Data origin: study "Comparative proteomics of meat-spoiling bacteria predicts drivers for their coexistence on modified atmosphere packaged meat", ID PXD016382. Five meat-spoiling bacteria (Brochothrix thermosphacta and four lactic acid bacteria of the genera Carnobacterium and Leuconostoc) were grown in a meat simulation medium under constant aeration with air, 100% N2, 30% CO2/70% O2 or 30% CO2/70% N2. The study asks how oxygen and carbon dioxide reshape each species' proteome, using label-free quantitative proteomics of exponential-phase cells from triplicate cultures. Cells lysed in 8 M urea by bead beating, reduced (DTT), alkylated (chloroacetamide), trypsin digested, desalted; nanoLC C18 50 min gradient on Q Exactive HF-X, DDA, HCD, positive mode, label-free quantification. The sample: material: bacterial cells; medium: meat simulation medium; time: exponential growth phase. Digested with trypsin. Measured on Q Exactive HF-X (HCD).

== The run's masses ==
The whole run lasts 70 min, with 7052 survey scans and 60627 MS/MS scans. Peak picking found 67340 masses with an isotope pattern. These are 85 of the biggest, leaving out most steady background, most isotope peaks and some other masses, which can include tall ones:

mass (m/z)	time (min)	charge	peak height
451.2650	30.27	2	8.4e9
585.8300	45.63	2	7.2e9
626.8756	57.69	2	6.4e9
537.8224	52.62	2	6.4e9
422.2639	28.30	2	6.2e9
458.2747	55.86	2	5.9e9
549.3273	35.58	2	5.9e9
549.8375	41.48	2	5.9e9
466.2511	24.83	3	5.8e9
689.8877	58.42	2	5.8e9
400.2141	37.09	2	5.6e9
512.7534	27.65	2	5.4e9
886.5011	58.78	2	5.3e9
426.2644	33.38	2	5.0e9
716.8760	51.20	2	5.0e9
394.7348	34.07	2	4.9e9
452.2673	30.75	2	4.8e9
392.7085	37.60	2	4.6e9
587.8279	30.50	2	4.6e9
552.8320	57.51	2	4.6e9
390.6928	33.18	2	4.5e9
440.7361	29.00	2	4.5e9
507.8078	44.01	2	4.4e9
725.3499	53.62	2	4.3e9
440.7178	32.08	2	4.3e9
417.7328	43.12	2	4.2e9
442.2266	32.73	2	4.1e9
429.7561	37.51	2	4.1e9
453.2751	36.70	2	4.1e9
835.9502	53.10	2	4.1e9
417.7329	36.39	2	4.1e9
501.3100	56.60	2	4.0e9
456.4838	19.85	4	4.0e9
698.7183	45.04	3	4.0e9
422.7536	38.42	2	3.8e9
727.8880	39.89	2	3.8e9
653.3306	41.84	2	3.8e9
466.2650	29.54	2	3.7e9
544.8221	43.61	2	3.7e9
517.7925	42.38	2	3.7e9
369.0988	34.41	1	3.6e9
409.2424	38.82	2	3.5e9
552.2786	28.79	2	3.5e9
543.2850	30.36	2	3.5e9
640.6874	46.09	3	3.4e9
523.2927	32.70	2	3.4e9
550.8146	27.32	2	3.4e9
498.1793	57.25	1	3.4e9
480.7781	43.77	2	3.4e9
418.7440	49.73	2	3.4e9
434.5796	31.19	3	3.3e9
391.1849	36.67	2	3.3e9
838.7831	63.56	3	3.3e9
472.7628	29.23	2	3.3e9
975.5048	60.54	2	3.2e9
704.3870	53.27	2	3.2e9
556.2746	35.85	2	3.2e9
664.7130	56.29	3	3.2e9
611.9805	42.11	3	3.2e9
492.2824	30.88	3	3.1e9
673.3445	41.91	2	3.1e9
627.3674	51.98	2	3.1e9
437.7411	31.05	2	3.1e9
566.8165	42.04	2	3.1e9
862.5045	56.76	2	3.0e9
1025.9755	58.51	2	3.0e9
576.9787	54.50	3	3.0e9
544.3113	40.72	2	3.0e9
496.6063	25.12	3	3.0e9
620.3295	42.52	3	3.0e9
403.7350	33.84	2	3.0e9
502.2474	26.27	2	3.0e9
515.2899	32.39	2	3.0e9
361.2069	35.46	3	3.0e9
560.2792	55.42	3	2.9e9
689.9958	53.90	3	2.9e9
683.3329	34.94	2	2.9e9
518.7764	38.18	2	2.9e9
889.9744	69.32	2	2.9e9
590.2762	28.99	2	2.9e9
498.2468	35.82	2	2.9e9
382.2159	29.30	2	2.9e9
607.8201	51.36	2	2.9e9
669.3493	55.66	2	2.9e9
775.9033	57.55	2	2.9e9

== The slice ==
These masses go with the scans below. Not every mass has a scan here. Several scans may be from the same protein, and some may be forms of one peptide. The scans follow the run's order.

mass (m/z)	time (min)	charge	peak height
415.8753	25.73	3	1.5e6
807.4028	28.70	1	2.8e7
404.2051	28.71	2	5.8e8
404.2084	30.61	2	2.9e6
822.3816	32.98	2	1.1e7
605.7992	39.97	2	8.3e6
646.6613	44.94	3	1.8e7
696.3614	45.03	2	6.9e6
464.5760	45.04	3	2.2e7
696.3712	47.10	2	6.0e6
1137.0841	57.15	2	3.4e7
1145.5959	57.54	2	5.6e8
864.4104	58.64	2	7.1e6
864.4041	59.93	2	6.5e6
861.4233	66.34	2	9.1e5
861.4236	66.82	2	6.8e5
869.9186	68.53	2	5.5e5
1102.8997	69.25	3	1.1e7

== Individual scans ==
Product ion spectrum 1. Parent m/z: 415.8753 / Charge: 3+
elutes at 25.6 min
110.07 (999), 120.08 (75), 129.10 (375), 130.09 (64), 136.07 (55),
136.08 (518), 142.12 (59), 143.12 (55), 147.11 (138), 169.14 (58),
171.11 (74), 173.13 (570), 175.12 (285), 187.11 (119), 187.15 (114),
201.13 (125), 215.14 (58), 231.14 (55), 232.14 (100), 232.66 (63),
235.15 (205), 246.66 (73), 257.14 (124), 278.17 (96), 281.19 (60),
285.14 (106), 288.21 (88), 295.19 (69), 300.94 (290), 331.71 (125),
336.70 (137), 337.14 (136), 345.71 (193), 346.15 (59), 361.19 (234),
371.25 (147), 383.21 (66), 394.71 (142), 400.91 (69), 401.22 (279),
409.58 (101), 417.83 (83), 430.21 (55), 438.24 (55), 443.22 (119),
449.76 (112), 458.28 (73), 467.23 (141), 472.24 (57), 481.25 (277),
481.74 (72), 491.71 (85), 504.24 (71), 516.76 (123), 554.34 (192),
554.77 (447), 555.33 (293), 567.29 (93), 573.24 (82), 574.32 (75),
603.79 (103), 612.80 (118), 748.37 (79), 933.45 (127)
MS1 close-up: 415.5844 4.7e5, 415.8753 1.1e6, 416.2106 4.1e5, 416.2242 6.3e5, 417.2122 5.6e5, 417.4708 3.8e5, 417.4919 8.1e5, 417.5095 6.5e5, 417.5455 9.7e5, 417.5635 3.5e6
Peak identities:
mz,ion
175.12,y1 +R
232.14,y2 +G
361.19,y3 +E
481.25,y8^2
554.77,y9^2 +F
285.14,b2 +HF
443.22,b7^2
472.24,y8-H2O^2
257.14,a2
110.07,imm(H)
120.08,imm(F)
Proposed peptide: HFEVTRN(deam)EGR
Estimated probability: 0.95

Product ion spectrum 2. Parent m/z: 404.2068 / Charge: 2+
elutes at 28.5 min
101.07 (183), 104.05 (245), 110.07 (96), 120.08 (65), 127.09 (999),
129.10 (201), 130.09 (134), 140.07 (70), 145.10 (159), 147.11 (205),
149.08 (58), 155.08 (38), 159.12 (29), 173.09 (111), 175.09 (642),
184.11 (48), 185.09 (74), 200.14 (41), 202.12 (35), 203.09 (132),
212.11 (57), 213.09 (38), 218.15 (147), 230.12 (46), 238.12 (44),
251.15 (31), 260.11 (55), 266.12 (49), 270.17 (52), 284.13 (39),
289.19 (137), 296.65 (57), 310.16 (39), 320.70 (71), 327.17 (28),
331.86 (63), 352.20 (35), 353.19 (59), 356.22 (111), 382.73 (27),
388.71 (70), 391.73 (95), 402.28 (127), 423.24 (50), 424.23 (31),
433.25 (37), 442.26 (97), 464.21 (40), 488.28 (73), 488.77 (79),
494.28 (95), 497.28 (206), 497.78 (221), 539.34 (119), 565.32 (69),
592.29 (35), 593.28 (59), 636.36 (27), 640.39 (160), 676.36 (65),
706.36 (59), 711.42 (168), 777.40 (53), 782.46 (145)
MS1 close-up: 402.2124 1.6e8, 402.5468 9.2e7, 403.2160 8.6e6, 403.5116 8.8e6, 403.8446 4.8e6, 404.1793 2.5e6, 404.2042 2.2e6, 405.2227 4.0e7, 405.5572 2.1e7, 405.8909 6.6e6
Peak identities:
mz,ion
147.11,y1 +K
218.15,y2 +A
676.36,y6
130.09,y1-NH3
200.14,y2-H2O
104.05,imm(M)
Proposed peptide: MDETLAK
Estimated probability: 0.90

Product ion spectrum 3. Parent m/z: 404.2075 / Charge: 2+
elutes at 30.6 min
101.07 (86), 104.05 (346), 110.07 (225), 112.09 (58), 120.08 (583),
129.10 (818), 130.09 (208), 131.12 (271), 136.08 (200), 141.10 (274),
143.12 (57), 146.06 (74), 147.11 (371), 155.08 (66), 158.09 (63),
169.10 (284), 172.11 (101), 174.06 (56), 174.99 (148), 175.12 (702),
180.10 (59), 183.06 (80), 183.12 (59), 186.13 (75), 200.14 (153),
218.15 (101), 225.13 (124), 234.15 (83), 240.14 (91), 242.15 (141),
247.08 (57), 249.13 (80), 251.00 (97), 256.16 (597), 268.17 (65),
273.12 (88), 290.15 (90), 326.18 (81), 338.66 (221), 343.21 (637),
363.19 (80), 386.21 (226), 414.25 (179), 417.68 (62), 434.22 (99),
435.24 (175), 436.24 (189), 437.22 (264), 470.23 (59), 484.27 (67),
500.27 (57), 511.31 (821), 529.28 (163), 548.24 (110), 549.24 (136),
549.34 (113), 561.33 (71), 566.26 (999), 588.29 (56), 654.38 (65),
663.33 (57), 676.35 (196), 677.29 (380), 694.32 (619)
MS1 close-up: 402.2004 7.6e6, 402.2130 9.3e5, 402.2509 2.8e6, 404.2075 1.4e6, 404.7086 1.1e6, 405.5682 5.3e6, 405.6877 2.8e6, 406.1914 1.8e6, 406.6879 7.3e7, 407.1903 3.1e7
The same precursor as scan 2, but 2 min later. Shared peaks include scan 2's y1, y2 and y6.
Peak identities:
mz,ion
147.11,y1 +K
218.15,y2 +A
561.33,y5 +ETL
676.35,y6 +D
247.08,b2 +MD
129.10,y1-H2O
130.09,y1-NH3
200.14,y2-H2O
104.05,imm(M)
Proposed peptide: MDETLAK
Estimated probability: 0.90

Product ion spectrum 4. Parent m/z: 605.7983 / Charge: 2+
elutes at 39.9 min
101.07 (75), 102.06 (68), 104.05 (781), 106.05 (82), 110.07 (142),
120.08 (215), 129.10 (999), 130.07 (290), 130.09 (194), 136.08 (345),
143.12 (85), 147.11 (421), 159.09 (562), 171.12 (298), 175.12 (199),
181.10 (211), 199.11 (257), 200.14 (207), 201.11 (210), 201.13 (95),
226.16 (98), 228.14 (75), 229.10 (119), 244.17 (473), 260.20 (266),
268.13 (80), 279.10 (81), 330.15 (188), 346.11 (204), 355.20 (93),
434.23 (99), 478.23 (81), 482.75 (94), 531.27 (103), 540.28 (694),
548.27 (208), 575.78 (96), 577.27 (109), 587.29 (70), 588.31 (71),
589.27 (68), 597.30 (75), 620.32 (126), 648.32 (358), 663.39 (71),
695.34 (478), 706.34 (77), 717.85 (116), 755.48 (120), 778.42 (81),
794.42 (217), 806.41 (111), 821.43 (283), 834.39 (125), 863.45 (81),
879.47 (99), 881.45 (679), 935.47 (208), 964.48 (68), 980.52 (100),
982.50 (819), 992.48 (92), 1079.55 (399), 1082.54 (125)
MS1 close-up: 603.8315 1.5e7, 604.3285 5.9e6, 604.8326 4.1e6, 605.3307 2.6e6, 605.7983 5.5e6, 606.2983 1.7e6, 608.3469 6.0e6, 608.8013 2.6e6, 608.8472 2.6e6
Peak identities:
mz,ion
147.11,y1 +K
434.23,y4 +GTE
548.27,y5 +N
695.34,y6 +F
794.42,y7 +V
881.45,y8 +S
982.50,y9 +T
1079.55,y10 +P
540.28,y10^2
229.10,b2 +MP
330.15,b3 +T
834.39,b8
129.10,y1-H2O
130.09,y1-NH3
863.45,y8-H2O
964.48,y9-H2O
482.75,y9-H2O^2
531.27,y10-H2O^2
201.11,a2
171.12,int PT-CO
181.10,int PT-H2O
199.11,int PT
102.06,imm(E)
104.05,imm(M)
120.08,imm(F)
Proposed peptide: MPTSVFNGTEK
Estimated probability: 0.99

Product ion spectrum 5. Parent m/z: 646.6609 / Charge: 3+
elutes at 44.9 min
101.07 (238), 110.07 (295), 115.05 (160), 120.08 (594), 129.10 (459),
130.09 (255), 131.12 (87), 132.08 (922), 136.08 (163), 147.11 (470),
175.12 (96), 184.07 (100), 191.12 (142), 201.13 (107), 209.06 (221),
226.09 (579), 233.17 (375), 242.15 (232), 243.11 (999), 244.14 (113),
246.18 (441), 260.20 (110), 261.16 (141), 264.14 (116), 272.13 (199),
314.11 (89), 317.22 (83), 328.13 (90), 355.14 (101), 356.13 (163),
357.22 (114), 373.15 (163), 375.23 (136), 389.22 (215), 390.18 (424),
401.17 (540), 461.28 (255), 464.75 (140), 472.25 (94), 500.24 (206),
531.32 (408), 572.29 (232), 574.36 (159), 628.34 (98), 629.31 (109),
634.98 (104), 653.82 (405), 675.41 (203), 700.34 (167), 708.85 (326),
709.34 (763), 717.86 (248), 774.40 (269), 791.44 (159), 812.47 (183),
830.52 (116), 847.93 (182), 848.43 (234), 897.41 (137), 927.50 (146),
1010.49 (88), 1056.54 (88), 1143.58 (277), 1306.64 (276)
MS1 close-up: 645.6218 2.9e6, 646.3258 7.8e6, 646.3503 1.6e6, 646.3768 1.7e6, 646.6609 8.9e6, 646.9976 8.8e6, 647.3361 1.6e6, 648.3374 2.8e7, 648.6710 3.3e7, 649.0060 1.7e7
Peak identities:
mz,ion
147.11,y1 +K
260.20,y2 +L
317.22,y3 +G
461.28,y5 +GS
574.36,y6 +I
675.41,y7 +T
812.47,y8 +H
927.50,y9 +D
1056.54,y10 +E
1143.58,y11 +S
572.29,y11^2
1306.64,y12 +Y
653.82,y12^2
717.86,y13^2 +Q
774.40,y14^2 +I
847.93,y15^2 +F
243.11,b2 +NQ
390.18,b3 +F
129.10,y1-H2O
130.09,y1-NH3
708.85,y13-H2O^2
709.34,y13-NH3^2
226.09,b2-NH3
373.15,b3-NH3
233.17,int FI-CO
242.15,int IQ
261.16,int FI
389.22,int QFI
101.07,imm(Q)
110.07,imm(H)
120.08,imm(F)
136.08,imm(Y)
848.43,y15^2 13C
Proposed peptide: NQFIQYSEDHTIGSGLK at M+1
Estimated probability: 0.99

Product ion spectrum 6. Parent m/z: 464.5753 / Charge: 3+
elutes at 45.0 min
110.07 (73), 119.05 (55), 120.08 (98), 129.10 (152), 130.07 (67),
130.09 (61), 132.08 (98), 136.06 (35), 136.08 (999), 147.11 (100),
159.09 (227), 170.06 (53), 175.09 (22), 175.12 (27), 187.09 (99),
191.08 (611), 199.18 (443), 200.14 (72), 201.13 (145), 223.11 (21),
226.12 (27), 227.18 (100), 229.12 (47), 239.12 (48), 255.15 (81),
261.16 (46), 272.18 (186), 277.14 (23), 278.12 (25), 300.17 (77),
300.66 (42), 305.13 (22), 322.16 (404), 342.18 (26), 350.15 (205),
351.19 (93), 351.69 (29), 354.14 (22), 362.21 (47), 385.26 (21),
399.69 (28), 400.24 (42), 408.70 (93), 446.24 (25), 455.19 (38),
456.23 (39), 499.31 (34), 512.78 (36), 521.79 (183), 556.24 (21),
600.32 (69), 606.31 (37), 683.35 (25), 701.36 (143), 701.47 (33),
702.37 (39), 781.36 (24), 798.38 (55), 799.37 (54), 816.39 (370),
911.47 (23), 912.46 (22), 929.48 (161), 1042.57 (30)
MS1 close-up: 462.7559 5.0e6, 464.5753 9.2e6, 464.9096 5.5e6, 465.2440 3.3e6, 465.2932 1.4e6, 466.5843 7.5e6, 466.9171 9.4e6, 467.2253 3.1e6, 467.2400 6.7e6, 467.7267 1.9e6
Peak identities:
mz,ion
147.11,y1 +K
261.16,y2 +N
362.21,y3 +T
600.32,y5 +HT
300.66,y5^2
351.19,y6^2 +T
816.39,y7 +D
408.70,y7^2
929.48,y8 +I
1042.57,y9 +L
521.79,y9^2
350.15,b2 +YW
129.10,y1-H2O
130.09,y1-NH3
683.35,y6-H2O
342.18,y6-H2O^2
798.38,y7-H2O
799.37,y7-NH3
399.69,y7-H2O^2
911.47,y8-H2O
912.46,y8-NH3
456.23,y8-H2O^2
512.78,y9-H2O^2
606.31,y10-NH3^2
322.16,a2
199.18,int LI-CO
201.13,int ID-CO
227.18,int LI
229.12,int ID
239.12,int TH
272.18,int WL-CO
300.17,int WL
354.14,int DTH
455.19,int DTHT
110.07,imm(H)
136.08,imm(Y)
159.09,imm(W)
Proposed peptide: YWLIDTHTTNK
Estimated probability: 0.99

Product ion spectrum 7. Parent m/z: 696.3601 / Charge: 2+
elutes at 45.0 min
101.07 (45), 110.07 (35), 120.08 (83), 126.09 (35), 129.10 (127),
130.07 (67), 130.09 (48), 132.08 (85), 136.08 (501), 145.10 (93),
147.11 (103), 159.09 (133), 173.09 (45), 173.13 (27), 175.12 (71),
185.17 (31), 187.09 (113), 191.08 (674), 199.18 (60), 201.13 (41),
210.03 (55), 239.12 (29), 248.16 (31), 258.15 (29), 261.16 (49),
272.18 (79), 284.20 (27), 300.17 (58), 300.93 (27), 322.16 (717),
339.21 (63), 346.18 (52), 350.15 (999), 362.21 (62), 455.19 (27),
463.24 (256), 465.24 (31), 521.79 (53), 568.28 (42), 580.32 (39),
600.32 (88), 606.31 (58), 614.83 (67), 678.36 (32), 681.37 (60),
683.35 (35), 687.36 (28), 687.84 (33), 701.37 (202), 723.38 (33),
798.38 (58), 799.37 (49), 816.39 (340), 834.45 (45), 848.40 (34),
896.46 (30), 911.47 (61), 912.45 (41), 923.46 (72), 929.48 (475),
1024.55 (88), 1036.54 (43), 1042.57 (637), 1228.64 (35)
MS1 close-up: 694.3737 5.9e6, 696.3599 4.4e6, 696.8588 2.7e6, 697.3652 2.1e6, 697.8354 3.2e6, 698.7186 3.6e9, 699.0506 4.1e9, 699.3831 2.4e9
Same neutral mass as scan 6, in a different charge state and at about the same time. Shared peaks include scan 6's y1, y2, y3, y5, y7, y8, y9 and y9^2.
Peak identities:
mz,ion
147.11,y1 +K
261.16,y2 +N
362.21,y3 +T
600.32,y5 +HT
701.37,y6 +T
816.39,y7 +D
929.48,y8 +I
465.24,y8^2
1042.57,y9 +L
521.79,y9^2
1228.64,y10 +W
614.83,y10^2
350.15,b2 +YW
463.24,b3 +L
129.10,y1-H2O
130.09,y1-NH3
683.35,y6-H2O
798.38,y7-H2O
799.37,y7-NH3
911.47,y8-H2O
912.45,y8-NH3
1024.55,y9-H2O
606.31,y10-NH3^2
322.16,a2
687.36,parent-H2O^2
687.84,parent-NH3^2
239.12,int TH
272.18,int WL-CO
300.17,int WL
455.19,int DTHT
110.07,imm(H)
136.08,imm(Y)
159.09,imm(W)
Proposed peptide: YWLIDTHTTNK
Estimated probability: 0.99

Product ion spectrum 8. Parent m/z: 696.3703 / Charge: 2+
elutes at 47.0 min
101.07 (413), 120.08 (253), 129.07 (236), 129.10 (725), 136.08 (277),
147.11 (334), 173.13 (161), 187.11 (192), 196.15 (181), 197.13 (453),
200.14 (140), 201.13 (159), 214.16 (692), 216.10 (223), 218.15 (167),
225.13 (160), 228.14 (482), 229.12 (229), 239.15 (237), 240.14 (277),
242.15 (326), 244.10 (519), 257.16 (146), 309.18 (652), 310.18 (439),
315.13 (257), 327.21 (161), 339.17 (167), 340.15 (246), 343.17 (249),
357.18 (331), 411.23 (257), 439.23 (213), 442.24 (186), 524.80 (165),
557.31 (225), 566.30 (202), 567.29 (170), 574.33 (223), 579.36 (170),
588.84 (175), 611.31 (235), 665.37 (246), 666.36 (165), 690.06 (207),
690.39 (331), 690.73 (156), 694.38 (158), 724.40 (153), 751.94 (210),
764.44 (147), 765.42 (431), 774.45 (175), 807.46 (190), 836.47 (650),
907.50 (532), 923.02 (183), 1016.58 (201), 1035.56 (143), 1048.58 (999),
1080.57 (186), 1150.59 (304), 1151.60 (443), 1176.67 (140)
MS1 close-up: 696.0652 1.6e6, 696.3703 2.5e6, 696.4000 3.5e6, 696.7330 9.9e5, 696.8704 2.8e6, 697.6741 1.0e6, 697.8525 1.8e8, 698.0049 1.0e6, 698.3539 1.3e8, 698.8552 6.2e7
Peak identities:
mz,ion
147.11,y1 +K
218.15,y2 +A
579.36,y5 +TFI
694.38,y6 +D
765.42,y7 +A
836.47,y8 +A
907.50,y9 +A
1035.56,y10 +Q
1150.59,y11 +D
129.07,b2 +GA
242.15,b3 +I
357.18,b4 +D
129.10,y1-H2O
200.14,y2-H2O
201.13,y2-NH3
567.29,y11-NH3^2
339.17,b4-H2O
101.07,a2
214.16,a3
315.13,int DQA
120.08,imm(F)
Proposed peptide: GAIDQAAADTFIAK
Estimated probability: 0.99

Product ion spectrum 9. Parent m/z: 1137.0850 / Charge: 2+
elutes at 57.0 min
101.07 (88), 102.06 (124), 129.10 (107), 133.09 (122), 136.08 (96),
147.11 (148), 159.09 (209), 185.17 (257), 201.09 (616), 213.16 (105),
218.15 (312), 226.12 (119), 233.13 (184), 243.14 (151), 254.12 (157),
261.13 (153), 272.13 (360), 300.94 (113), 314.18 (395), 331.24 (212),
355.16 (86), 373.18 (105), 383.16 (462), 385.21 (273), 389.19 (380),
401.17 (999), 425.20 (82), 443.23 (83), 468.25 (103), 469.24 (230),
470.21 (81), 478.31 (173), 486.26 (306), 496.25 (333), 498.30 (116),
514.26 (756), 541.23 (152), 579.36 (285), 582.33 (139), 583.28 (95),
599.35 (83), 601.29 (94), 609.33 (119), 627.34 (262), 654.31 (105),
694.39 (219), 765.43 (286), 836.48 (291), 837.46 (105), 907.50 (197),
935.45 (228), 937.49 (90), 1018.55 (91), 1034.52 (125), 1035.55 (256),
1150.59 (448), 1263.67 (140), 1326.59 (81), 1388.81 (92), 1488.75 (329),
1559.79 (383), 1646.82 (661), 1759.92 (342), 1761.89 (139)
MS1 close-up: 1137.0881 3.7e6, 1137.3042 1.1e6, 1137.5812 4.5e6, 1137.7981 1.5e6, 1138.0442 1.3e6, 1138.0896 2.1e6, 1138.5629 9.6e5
Against scan 8, the neutral mass is about 881.43 Da heavier. Shared peaks include scan 8's y1, y2, y5, y6, y7, y9, y10 and y11.
Peak identities:
mz,ion
147.11,y1 +K
218.15,y2 +A
331.24,y3 +I
478.31,y4 +F
579.36,y5 +T
694.39,y6 +D
765.43,y7 +A
907.50,y9 +AA
1035.55,y10 +Q
1150.59,y11 +D
1263.67,y12 +I
1488.75,y15 +N(-nh3)GA
1559.79,y16 +A
1646.82,y17 +S
1759.92,y18 +L
201.09,b2 +EA
272.13,b3 +A
401.17,b4 +E
514.26,b5 +I
627.34,b6 +L
129.10,y1-H2O
254.12,b3-H2O
383.16,b4-H2O
496.25,b5-H2O
609.33,b6-H2O
102.06,a1
373.18,a4
486.26,a5
599.35,a6
243.14,int EI
314.18,int AEI
385.21,int AAEI
101.07,imm(Q)
Proposed peptide: EAAEILSAN(-nh3)GAIDQAAADTFIAK
Estimated probability: 0.70

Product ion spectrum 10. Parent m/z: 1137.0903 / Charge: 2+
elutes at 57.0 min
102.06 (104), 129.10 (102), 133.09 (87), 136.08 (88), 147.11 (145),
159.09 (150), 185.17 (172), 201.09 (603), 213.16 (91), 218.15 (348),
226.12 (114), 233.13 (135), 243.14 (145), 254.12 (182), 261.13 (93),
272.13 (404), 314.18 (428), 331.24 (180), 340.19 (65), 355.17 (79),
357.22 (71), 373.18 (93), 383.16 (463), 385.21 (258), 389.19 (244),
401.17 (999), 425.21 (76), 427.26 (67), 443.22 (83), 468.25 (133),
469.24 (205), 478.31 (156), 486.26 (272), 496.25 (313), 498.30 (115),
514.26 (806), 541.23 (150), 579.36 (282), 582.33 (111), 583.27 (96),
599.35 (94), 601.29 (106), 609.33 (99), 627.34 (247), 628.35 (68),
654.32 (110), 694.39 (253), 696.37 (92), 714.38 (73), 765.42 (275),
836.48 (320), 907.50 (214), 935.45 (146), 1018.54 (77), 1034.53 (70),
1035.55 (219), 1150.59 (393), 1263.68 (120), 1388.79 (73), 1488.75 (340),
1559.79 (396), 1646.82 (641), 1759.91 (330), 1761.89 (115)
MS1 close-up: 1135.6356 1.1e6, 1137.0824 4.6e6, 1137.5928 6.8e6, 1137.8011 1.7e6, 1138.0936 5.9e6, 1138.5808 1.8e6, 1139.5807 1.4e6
Against scan 8, the neutral mass is about 881.44 Da heavier. The peaks in common include that scan's y1, y2, y5, y6, y7, y9, y10 and y11.
Peak identities:
mz,ion
147.11,y1 +K
218.15,y2 +A
331.24,y3 +I
478.31,y4 +F
579.36,y5 +T
694.39,y6 +D
765.42,y7 +A
907.50,y9 +AA
1035.55,y10 +Q
1150.59,y11 +D
1263.68,y12 +I
696.37,y14^2 +GA
1488.75,y15 +N(-nh3)
1559.79,y16 +A
1646.82,y17 +S
1759.91,y18 +L
201.09,b2 +EA
272.13,b3 +A
401.17,b4 +E
514.26,b5 +I
627.34,b6 +L
714.38,b7 +S
129.10,y1-H2O
1018.54,y10-NH3
254.12,b3-H2O
383.16,b4-H2O
496.25,b5-H2O
609.33,b6-H2O
102.06,a1
373.18,a4
486.26,a5
599.35,a6
243.14,int EI
314.18,int AEI
385.21,int AAEI
427.26,int AEIL
Proposed peptide: EAAEILSAN(-nh3)GAIDQAAADTFIAK
Estimated probability: 0.65

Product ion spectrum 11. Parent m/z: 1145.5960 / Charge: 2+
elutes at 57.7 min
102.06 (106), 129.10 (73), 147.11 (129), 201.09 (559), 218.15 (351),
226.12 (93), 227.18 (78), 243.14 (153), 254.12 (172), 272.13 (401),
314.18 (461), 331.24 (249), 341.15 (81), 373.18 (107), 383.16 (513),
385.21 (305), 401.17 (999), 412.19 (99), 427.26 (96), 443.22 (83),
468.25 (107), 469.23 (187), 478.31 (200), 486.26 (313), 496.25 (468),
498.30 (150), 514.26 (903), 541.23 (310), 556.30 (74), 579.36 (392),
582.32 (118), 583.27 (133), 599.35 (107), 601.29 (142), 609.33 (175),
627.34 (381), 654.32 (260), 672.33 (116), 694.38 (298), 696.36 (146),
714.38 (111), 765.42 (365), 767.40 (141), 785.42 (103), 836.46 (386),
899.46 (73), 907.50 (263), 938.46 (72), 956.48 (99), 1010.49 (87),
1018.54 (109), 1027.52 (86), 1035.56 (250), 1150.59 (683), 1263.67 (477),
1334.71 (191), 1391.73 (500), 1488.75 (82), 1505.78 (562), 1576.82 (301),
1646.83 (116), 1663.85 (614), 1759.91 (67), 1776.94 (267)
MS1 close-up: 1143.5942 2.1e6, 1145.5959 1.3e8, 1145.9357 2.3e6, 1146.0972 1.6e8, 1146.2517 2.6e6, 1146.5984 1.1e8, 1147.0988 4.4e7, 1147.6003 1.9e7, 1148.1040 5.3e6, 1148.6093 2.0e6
Compared with scan 8, the neutral mass is about 898.45 Da heavier. Recurring here: that scan's y2, y5, y6, y7, y8, y9, y10 and y11. Shifted by that mass: that scan's b2 to 1027.52 (b11 here).
Peak identities:
mz,ion
147.11,y1 +K
218.15,y2 +A
331.24,y3 +I
478.31,y4 +F
579.36,y5 +T
694.38,y6 +D
765.42,y7 +A
836.46,y8 +A
907.50,y9 +A
1035.56,y10 +Q
1150.59,y11 +D
1263.67,y12 +I
1334.71,y13 +A
1391.73,y14 +G
696.36,y14^2
1505.78,y15 +N
1576.82,y16 +A
1663.85,y17 +S
1776.94,y18 +L
201.09,b2 +EA
272.13,b3 +A
401.17,b4 +E
514.26,b5 +I
627.34,b6 +L
714.38,b7 +S
785.42,b8 +A
899.46,b9 +N
956.48,b10 +G
1027.52,b11 +A
129.10,y1-H2O
1018.54,y10-NH3
1488.75,y15-NH3
1646.83,y17-NH3
1759.91,y18-NH3
254.12,b3-H2O
383.16,b4-H2O
496.25,b5-H2O
609.33,b6-H2O
767.40,b8-H2O
938.46,b10-H2O
1010.49,b11-NH3
102.06,a1
373.18,a4
486.26,a5
599.35,a6
227.18,int IL
243.14,int EI
314.18,int AEI
385.21,int AAEI
427.26,int AEIL
Proposed peptide: EAAEILSANGAIDQAAADTFIAK
Estimated probability: 0.99

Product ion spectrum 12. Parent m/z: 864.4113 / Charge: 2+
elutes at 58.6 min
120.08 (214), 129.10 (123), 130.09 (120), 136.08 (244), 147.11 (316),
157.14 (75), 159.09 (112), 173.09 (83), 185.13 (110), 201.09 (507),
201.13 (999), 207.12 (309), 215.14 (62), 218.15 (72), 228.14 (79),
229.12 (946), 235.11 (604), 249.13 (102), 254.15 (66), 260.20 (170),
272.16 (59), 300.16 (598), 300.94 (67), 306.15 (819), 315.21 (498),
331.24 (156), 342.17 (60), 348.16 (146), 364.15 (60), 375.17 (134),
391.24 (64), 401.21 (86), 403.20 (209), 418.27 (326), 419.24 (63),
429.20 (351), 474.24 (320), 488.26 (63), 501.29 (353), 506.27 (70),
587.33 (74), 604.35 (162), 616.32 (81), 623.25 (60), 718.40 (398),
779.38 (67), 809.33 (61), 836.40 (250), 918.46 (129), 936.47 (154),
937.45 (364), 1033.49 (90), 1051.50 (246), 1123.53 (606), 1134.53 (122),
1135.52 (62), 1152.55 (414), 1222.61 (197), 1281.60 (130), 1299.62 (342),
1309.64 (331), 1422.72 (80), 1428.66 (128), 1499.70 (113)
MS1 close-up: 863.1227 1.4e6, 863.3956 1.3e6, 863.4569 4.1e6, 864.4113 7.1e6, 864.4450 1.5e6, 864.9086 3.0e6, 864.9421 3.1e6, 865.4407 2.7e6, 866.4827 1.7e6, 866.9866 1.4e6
Peak identities:
mz,ion
147.11,y1 +K
260.20,y2 +L
331.24,y3 +A
418.27,y4 +S
604.35,y5 +W
718.40,y6 +N
936.47,y7 +W(diox)
1051.50,y8 +D
1152.55,y9 +T
1299.62,y10 +F
1428.66,y11 +E
1499.70,y12 +A
229.12,b2 +DI
300.16,b3 +A
429.20,b4 +E
129.10,y1-H2O
130.09,y1-NH3
587.33,y5-NH3
918.46,y7-H2O
1033.49,y8-H2O
1134.53,y9-H2O
1135.52,y9-NH3
1281.60,y10-H2O
201.13,a2
272.16,a3
401.21,a4
157.14,int IA-CO
173.09,int AE-CO
185.13,int IA
201.09,int AE
249.13,int FT
348.16,int AEF
364.15,int FTD
120.08,imm(F)
159.09,imm(W)
Proposed peptide: DIAEFTDW(diox)NWSALK
Estimated probability: 0.90

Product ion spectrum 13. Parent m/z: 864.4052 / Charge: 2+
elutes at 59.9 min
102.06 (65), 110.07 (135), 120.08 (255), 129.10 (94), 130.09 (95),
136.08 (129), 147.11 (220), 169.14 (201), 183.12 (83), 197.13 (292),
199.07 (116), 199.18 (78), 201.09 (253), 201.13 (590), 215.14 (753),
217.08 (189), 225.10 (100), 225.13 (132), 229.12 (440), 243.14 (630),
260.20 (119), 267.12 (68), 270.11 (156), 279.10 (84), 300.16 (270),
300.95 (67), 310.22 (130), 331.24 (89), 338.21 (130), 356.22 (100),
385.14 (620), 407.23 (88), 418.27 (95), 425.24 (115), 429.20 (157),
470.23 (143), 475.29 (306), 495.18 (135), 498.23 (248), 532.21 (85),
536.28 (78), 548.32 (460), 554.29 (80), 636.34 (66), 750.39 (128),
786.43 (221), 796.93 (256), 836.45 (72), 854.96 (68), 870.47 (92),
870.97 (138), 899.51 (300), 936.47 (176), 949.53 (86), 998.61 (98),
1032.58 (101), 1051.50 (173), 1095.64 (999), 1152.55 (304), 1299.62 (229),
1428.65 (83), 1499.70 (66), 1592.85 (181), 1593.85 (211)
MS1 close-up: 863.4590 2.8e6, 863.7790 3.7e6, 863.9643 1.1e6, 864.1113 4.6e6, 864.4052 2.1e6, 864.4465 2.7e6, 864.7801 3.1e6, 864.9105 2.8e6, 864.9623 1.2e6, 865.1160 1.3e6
Same precursor as scan 12. A modification may sit on another residue here, which would move the fragments between the two sites. The peaks in common include scan 12's y3, y4, y7, y8, y9, y10, y11 and y12.
Peak identities:
mz,ion
147.11,y1 +K
260.20,y2 +L
331.24,y3 +A
418.27,y4 +S
636.34,y5 +W(diox)
750.39,y6 +N
936.47,y7 +W
1051.50,y8 +D
1152.55,y9 +T
1299.62,y10 +F
1428.65,y11 +E
1499.70,y12 +A
229.12,b2 +DI
300.16,b3 +A
429.20,b4 +E
129.10,y1-H2O
130.09,y1-NH3
201.13,a2
102.06,imm(E)
120.08,imm(F)
Proposed peptide: DIAEFTDWNW(diox)SALK
Estimated probability: 0.90

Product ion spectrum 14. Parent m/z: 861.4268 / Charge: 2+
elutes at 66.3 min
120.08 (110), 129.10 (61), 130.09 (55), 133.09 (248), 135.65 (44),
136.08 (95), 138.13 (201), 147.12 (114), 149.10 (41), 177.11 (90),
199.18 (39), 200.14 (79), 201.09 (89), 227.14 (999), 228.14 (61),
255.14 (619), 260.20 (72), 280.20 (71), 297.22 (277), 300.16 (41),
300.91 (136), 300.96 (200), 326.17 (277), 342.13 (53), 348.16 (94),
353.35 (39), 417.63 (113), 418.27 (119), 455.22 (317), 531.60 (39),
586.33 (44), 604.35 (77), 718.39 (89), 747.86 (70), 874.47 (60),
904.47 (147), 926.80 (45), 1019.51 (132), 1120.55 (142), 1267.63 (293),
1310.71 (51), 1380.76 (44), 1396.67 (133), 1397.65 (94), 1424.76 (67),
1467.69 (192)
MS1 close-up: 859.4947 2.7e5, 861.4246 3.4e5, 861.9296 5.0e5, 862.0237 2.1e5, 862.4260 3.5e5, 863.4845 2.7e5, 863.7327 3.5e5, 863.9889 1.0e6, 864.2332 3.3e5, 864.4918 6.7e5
Compared with scan 13, this peptide measures about 5.96 Da lighter. Recurring here: that scan's y1, y2 and y4.
Peak identities:
mz,ion
147.12,y1 +K
260.20,y2 +L
418.27,y4 +SA
604.35,y5 +W
718.39,y6 +N
904.47,y7 +W
1019.51,y8 +D
1120.55,y9 +T
1267.63,y10 +F
1396.67,y11 +E
1467.69,y12 +A
255.14,b2 +(+26)-DI
326.17,b3 +A
455.22,b4 +E
129.10,y1-H2O
130.09,y1-NH3
586.33,y5-H2O
227.14,a2
201.09,int AE
348.16,int AEF
120.08,imm(F)
Proposed peptide: (+26)-DIAEFTDWNWSALK
Estimated probability: 0.85

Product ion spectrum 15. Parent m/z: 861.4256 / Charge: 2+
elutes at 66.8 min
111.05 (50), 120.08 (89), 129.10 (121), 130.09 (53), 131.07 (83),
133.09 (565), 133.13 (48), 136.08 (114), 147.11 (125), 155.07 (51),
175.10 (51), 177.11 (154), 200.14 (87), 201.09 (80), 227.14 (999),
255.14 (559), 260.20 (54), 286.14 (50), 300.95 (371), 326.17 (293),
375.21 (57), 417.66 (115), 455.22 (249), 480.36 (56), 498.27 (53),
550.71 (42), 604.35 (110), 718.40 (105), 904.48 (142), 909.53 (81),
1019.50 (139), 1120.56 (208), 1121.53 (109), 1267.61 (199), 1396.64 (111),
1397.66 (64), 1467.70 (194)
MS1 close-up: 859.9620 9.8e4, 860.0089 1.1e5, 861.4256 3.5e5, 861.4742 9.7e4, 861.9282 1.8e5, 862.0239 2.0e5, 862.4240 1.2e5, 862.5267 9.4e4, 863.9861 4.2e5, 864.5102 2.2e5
The same precursor as scan 14 and at about the same time. Shared peaks include scan 14's y2, y5, y6, y7, y8, y9, y10 and y12.
Peak identities:
mz,ion
147.11,y1 +K
260.20,y2 +L
604.35,y5 +WSA
718.40,y6 +N
904.48,y7 +W
1019.50,y8 +D
1120.56,y9 +T
1267.61,y10 +F
1396.64,y11 +E
1467.70,y12 +A
255.14,b2 +(+26)-DI
326.17,b3 +A
455.22,b4 +E
129.10,y1-H2O
130.09,y1-NH3
227.14,a2
201.09,int AE
120.08,imm(F)
Proposed peptide: (+26)-DIAEFTDWNWSALK
Estimated probability: 0.80

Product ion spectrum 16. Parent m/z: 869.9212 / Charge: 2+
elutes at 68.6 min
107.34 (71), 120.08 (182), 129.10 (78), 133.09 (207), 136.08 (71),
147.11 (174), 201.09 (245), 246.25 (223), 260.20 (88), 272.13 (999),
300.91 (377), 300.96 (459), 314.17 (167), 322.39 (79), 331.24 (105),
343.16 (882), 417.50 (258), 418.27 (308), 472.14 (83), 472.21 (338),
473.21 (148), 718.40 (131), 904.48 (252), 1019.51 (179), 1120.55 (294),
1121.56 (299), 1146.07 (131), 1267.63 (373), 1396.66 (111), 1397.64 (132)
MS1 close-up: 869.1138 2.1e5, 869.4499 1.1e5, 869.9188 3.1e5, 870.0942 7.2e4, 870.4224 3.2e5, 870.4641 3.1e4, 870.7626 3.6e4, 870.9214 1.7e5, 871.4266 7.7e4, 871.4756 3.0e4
Against scan 12, this peptide measures about 11.02 Da heavier. Shared peaks include that scan's y1, y2, y3, y4 and y6.
Peak identities:
mz,ion
147.11,y1 +K
260.20,y2 +L
331.24,y3 +A
418.27,y4 +S
718.40,y6 +NW
904.48,y7 +W
1019.51,y8 +D
1120.55,y9 +T
1267.63,y10 +F
1396.66,y11 +E
272.13,b2 +(carb)-DI
343.16,b3 +A
472.21,b4 +E
129.10,y1-H2O
201.09,int AE
314.17,int IAE
120.08,imm(F)
1121.56,y9 13C
Proposed peptide: (carb)-DIAEFTDWNWSALK
Estimated probability: 0.85

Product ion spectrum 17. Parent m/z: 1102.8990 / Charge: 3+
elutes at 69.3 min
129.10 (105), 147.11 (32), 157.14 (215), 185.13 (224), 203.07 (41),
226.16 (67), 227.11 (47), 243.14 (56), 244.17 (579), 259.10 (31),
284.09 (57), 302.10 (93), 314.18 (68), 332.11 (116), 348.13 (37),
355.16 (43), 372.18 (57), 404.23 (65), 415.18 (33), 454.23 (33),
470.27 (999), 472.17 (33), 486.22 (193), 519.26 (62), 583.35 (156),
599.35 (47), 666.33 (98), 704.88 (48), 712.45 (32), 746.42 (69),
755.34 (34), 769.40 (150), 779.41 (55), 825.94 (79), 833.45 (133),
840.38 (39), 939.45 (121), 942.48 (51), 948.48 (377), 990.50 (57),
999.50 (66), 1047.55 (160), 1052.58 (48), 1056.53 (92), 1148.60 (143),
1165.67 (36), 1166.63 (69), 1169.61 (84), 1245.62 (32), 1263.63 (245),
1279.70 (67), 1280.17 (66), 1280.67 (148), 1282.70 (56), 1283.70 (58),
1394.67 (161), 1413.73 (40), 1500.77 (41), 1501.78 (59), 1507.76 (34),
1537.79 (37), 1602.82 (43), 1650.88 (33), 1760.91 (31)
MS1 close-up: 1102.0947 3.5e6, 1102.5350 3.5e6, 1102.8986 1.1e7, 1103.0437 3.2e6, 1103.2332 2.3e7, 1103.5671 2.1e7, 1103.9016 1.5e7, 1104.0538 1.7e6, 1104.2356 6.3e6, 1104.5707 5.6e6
Peak identities: no ion series assigned
Proposed peptide: no peptide assigned

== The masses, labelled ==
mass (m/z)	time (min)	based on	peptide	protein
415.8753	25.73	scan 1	HFEVTRN(deam)EGR	Phosphoketolase family protein (A0AB35G1H8)
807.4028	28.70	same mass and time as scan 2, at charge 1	MDETLAK	Phosphoketolase family protein (A0AB35G1H8)
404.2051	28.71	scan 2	MDETLAK	Phosphoketolase family protein (A0AB35G1H8)
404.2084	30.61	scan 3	MDETLAK	Phosphoketolase family protein (A0AB35G1H8)
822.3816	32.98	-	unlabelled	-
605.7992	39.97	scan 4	MPTSVFNGTEK	1,4-beta-N-acetylmuramidase (A0AB35G1H0)
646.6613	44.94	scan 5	NQFIQYSEDHTIGSGLK at M+1	1,4-beta-N-acetylmuramidase (A0AB35G1H0)
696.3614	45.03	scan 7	YWLIDTHTTNK	1,4-beta-N-acetylmuramidase (A0AB35G1H0)
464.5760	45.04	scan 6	YWLIDTHTTNK	1,4-beta-N-acetylmuramidase (A0AB35G1H0)
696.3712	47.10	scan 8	GAIDQAAADTFIAK	Phosphoketolase family protein (A0AB35G1H8)
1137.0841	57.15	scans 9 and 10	EAAEILSAN(-nh3)GAIDQAAADTFIAK (uncertain)	Phosphoketolase family protein (A0AB35G1H8), if the peptide is right
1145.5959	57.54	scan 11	EAAEILSANGAIDQAAADTFIAK	Phosphoketolase family protein (A0AB35G1H8)
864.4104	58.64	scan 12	DIAEFTDW(diox)NWSALK	Phosphoketolase family protein (A0AB35G1H8)
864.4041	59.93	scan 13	DIAEFTDWNW(diox)SALK	Phosphoketolase family protein (A0AB35G1H8)
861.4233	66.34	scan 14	(+26)-DIAEFTDWNWSALK	Phosphoketolase family protein (A0AB35G1H8)
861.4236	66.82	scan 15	(+26)-DIAEFTDWNWSALK (uncertain)	Phosphoketolase family protein (A0AB35G1H8), if the peptide is right
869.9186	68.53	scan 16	(carb)-DIAEFTDWNWSALK	Phosphoketolase family protein (A0AB35G1H8)
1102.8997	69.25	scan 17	unlabelled	-

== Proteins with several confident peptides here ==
- Scans 1, 2, 3, 8, 11, 12, 13, 14 and 16: 5 peptides of Phosphoketolase family protein (KII88_08430, A0AB35G1H8). These scans cover residues 764-817 of its 817 residues. Scans 9, 10 and 15 may belong here too.
- Scans 4, 5, 6 and 7: 3 peptides of 1,4-beta-N-acetylmuramidase (KII88_08815, A0AB35G1H0). These scans cover residues 195-205, 209-225 and 229-239 of its 245 residues.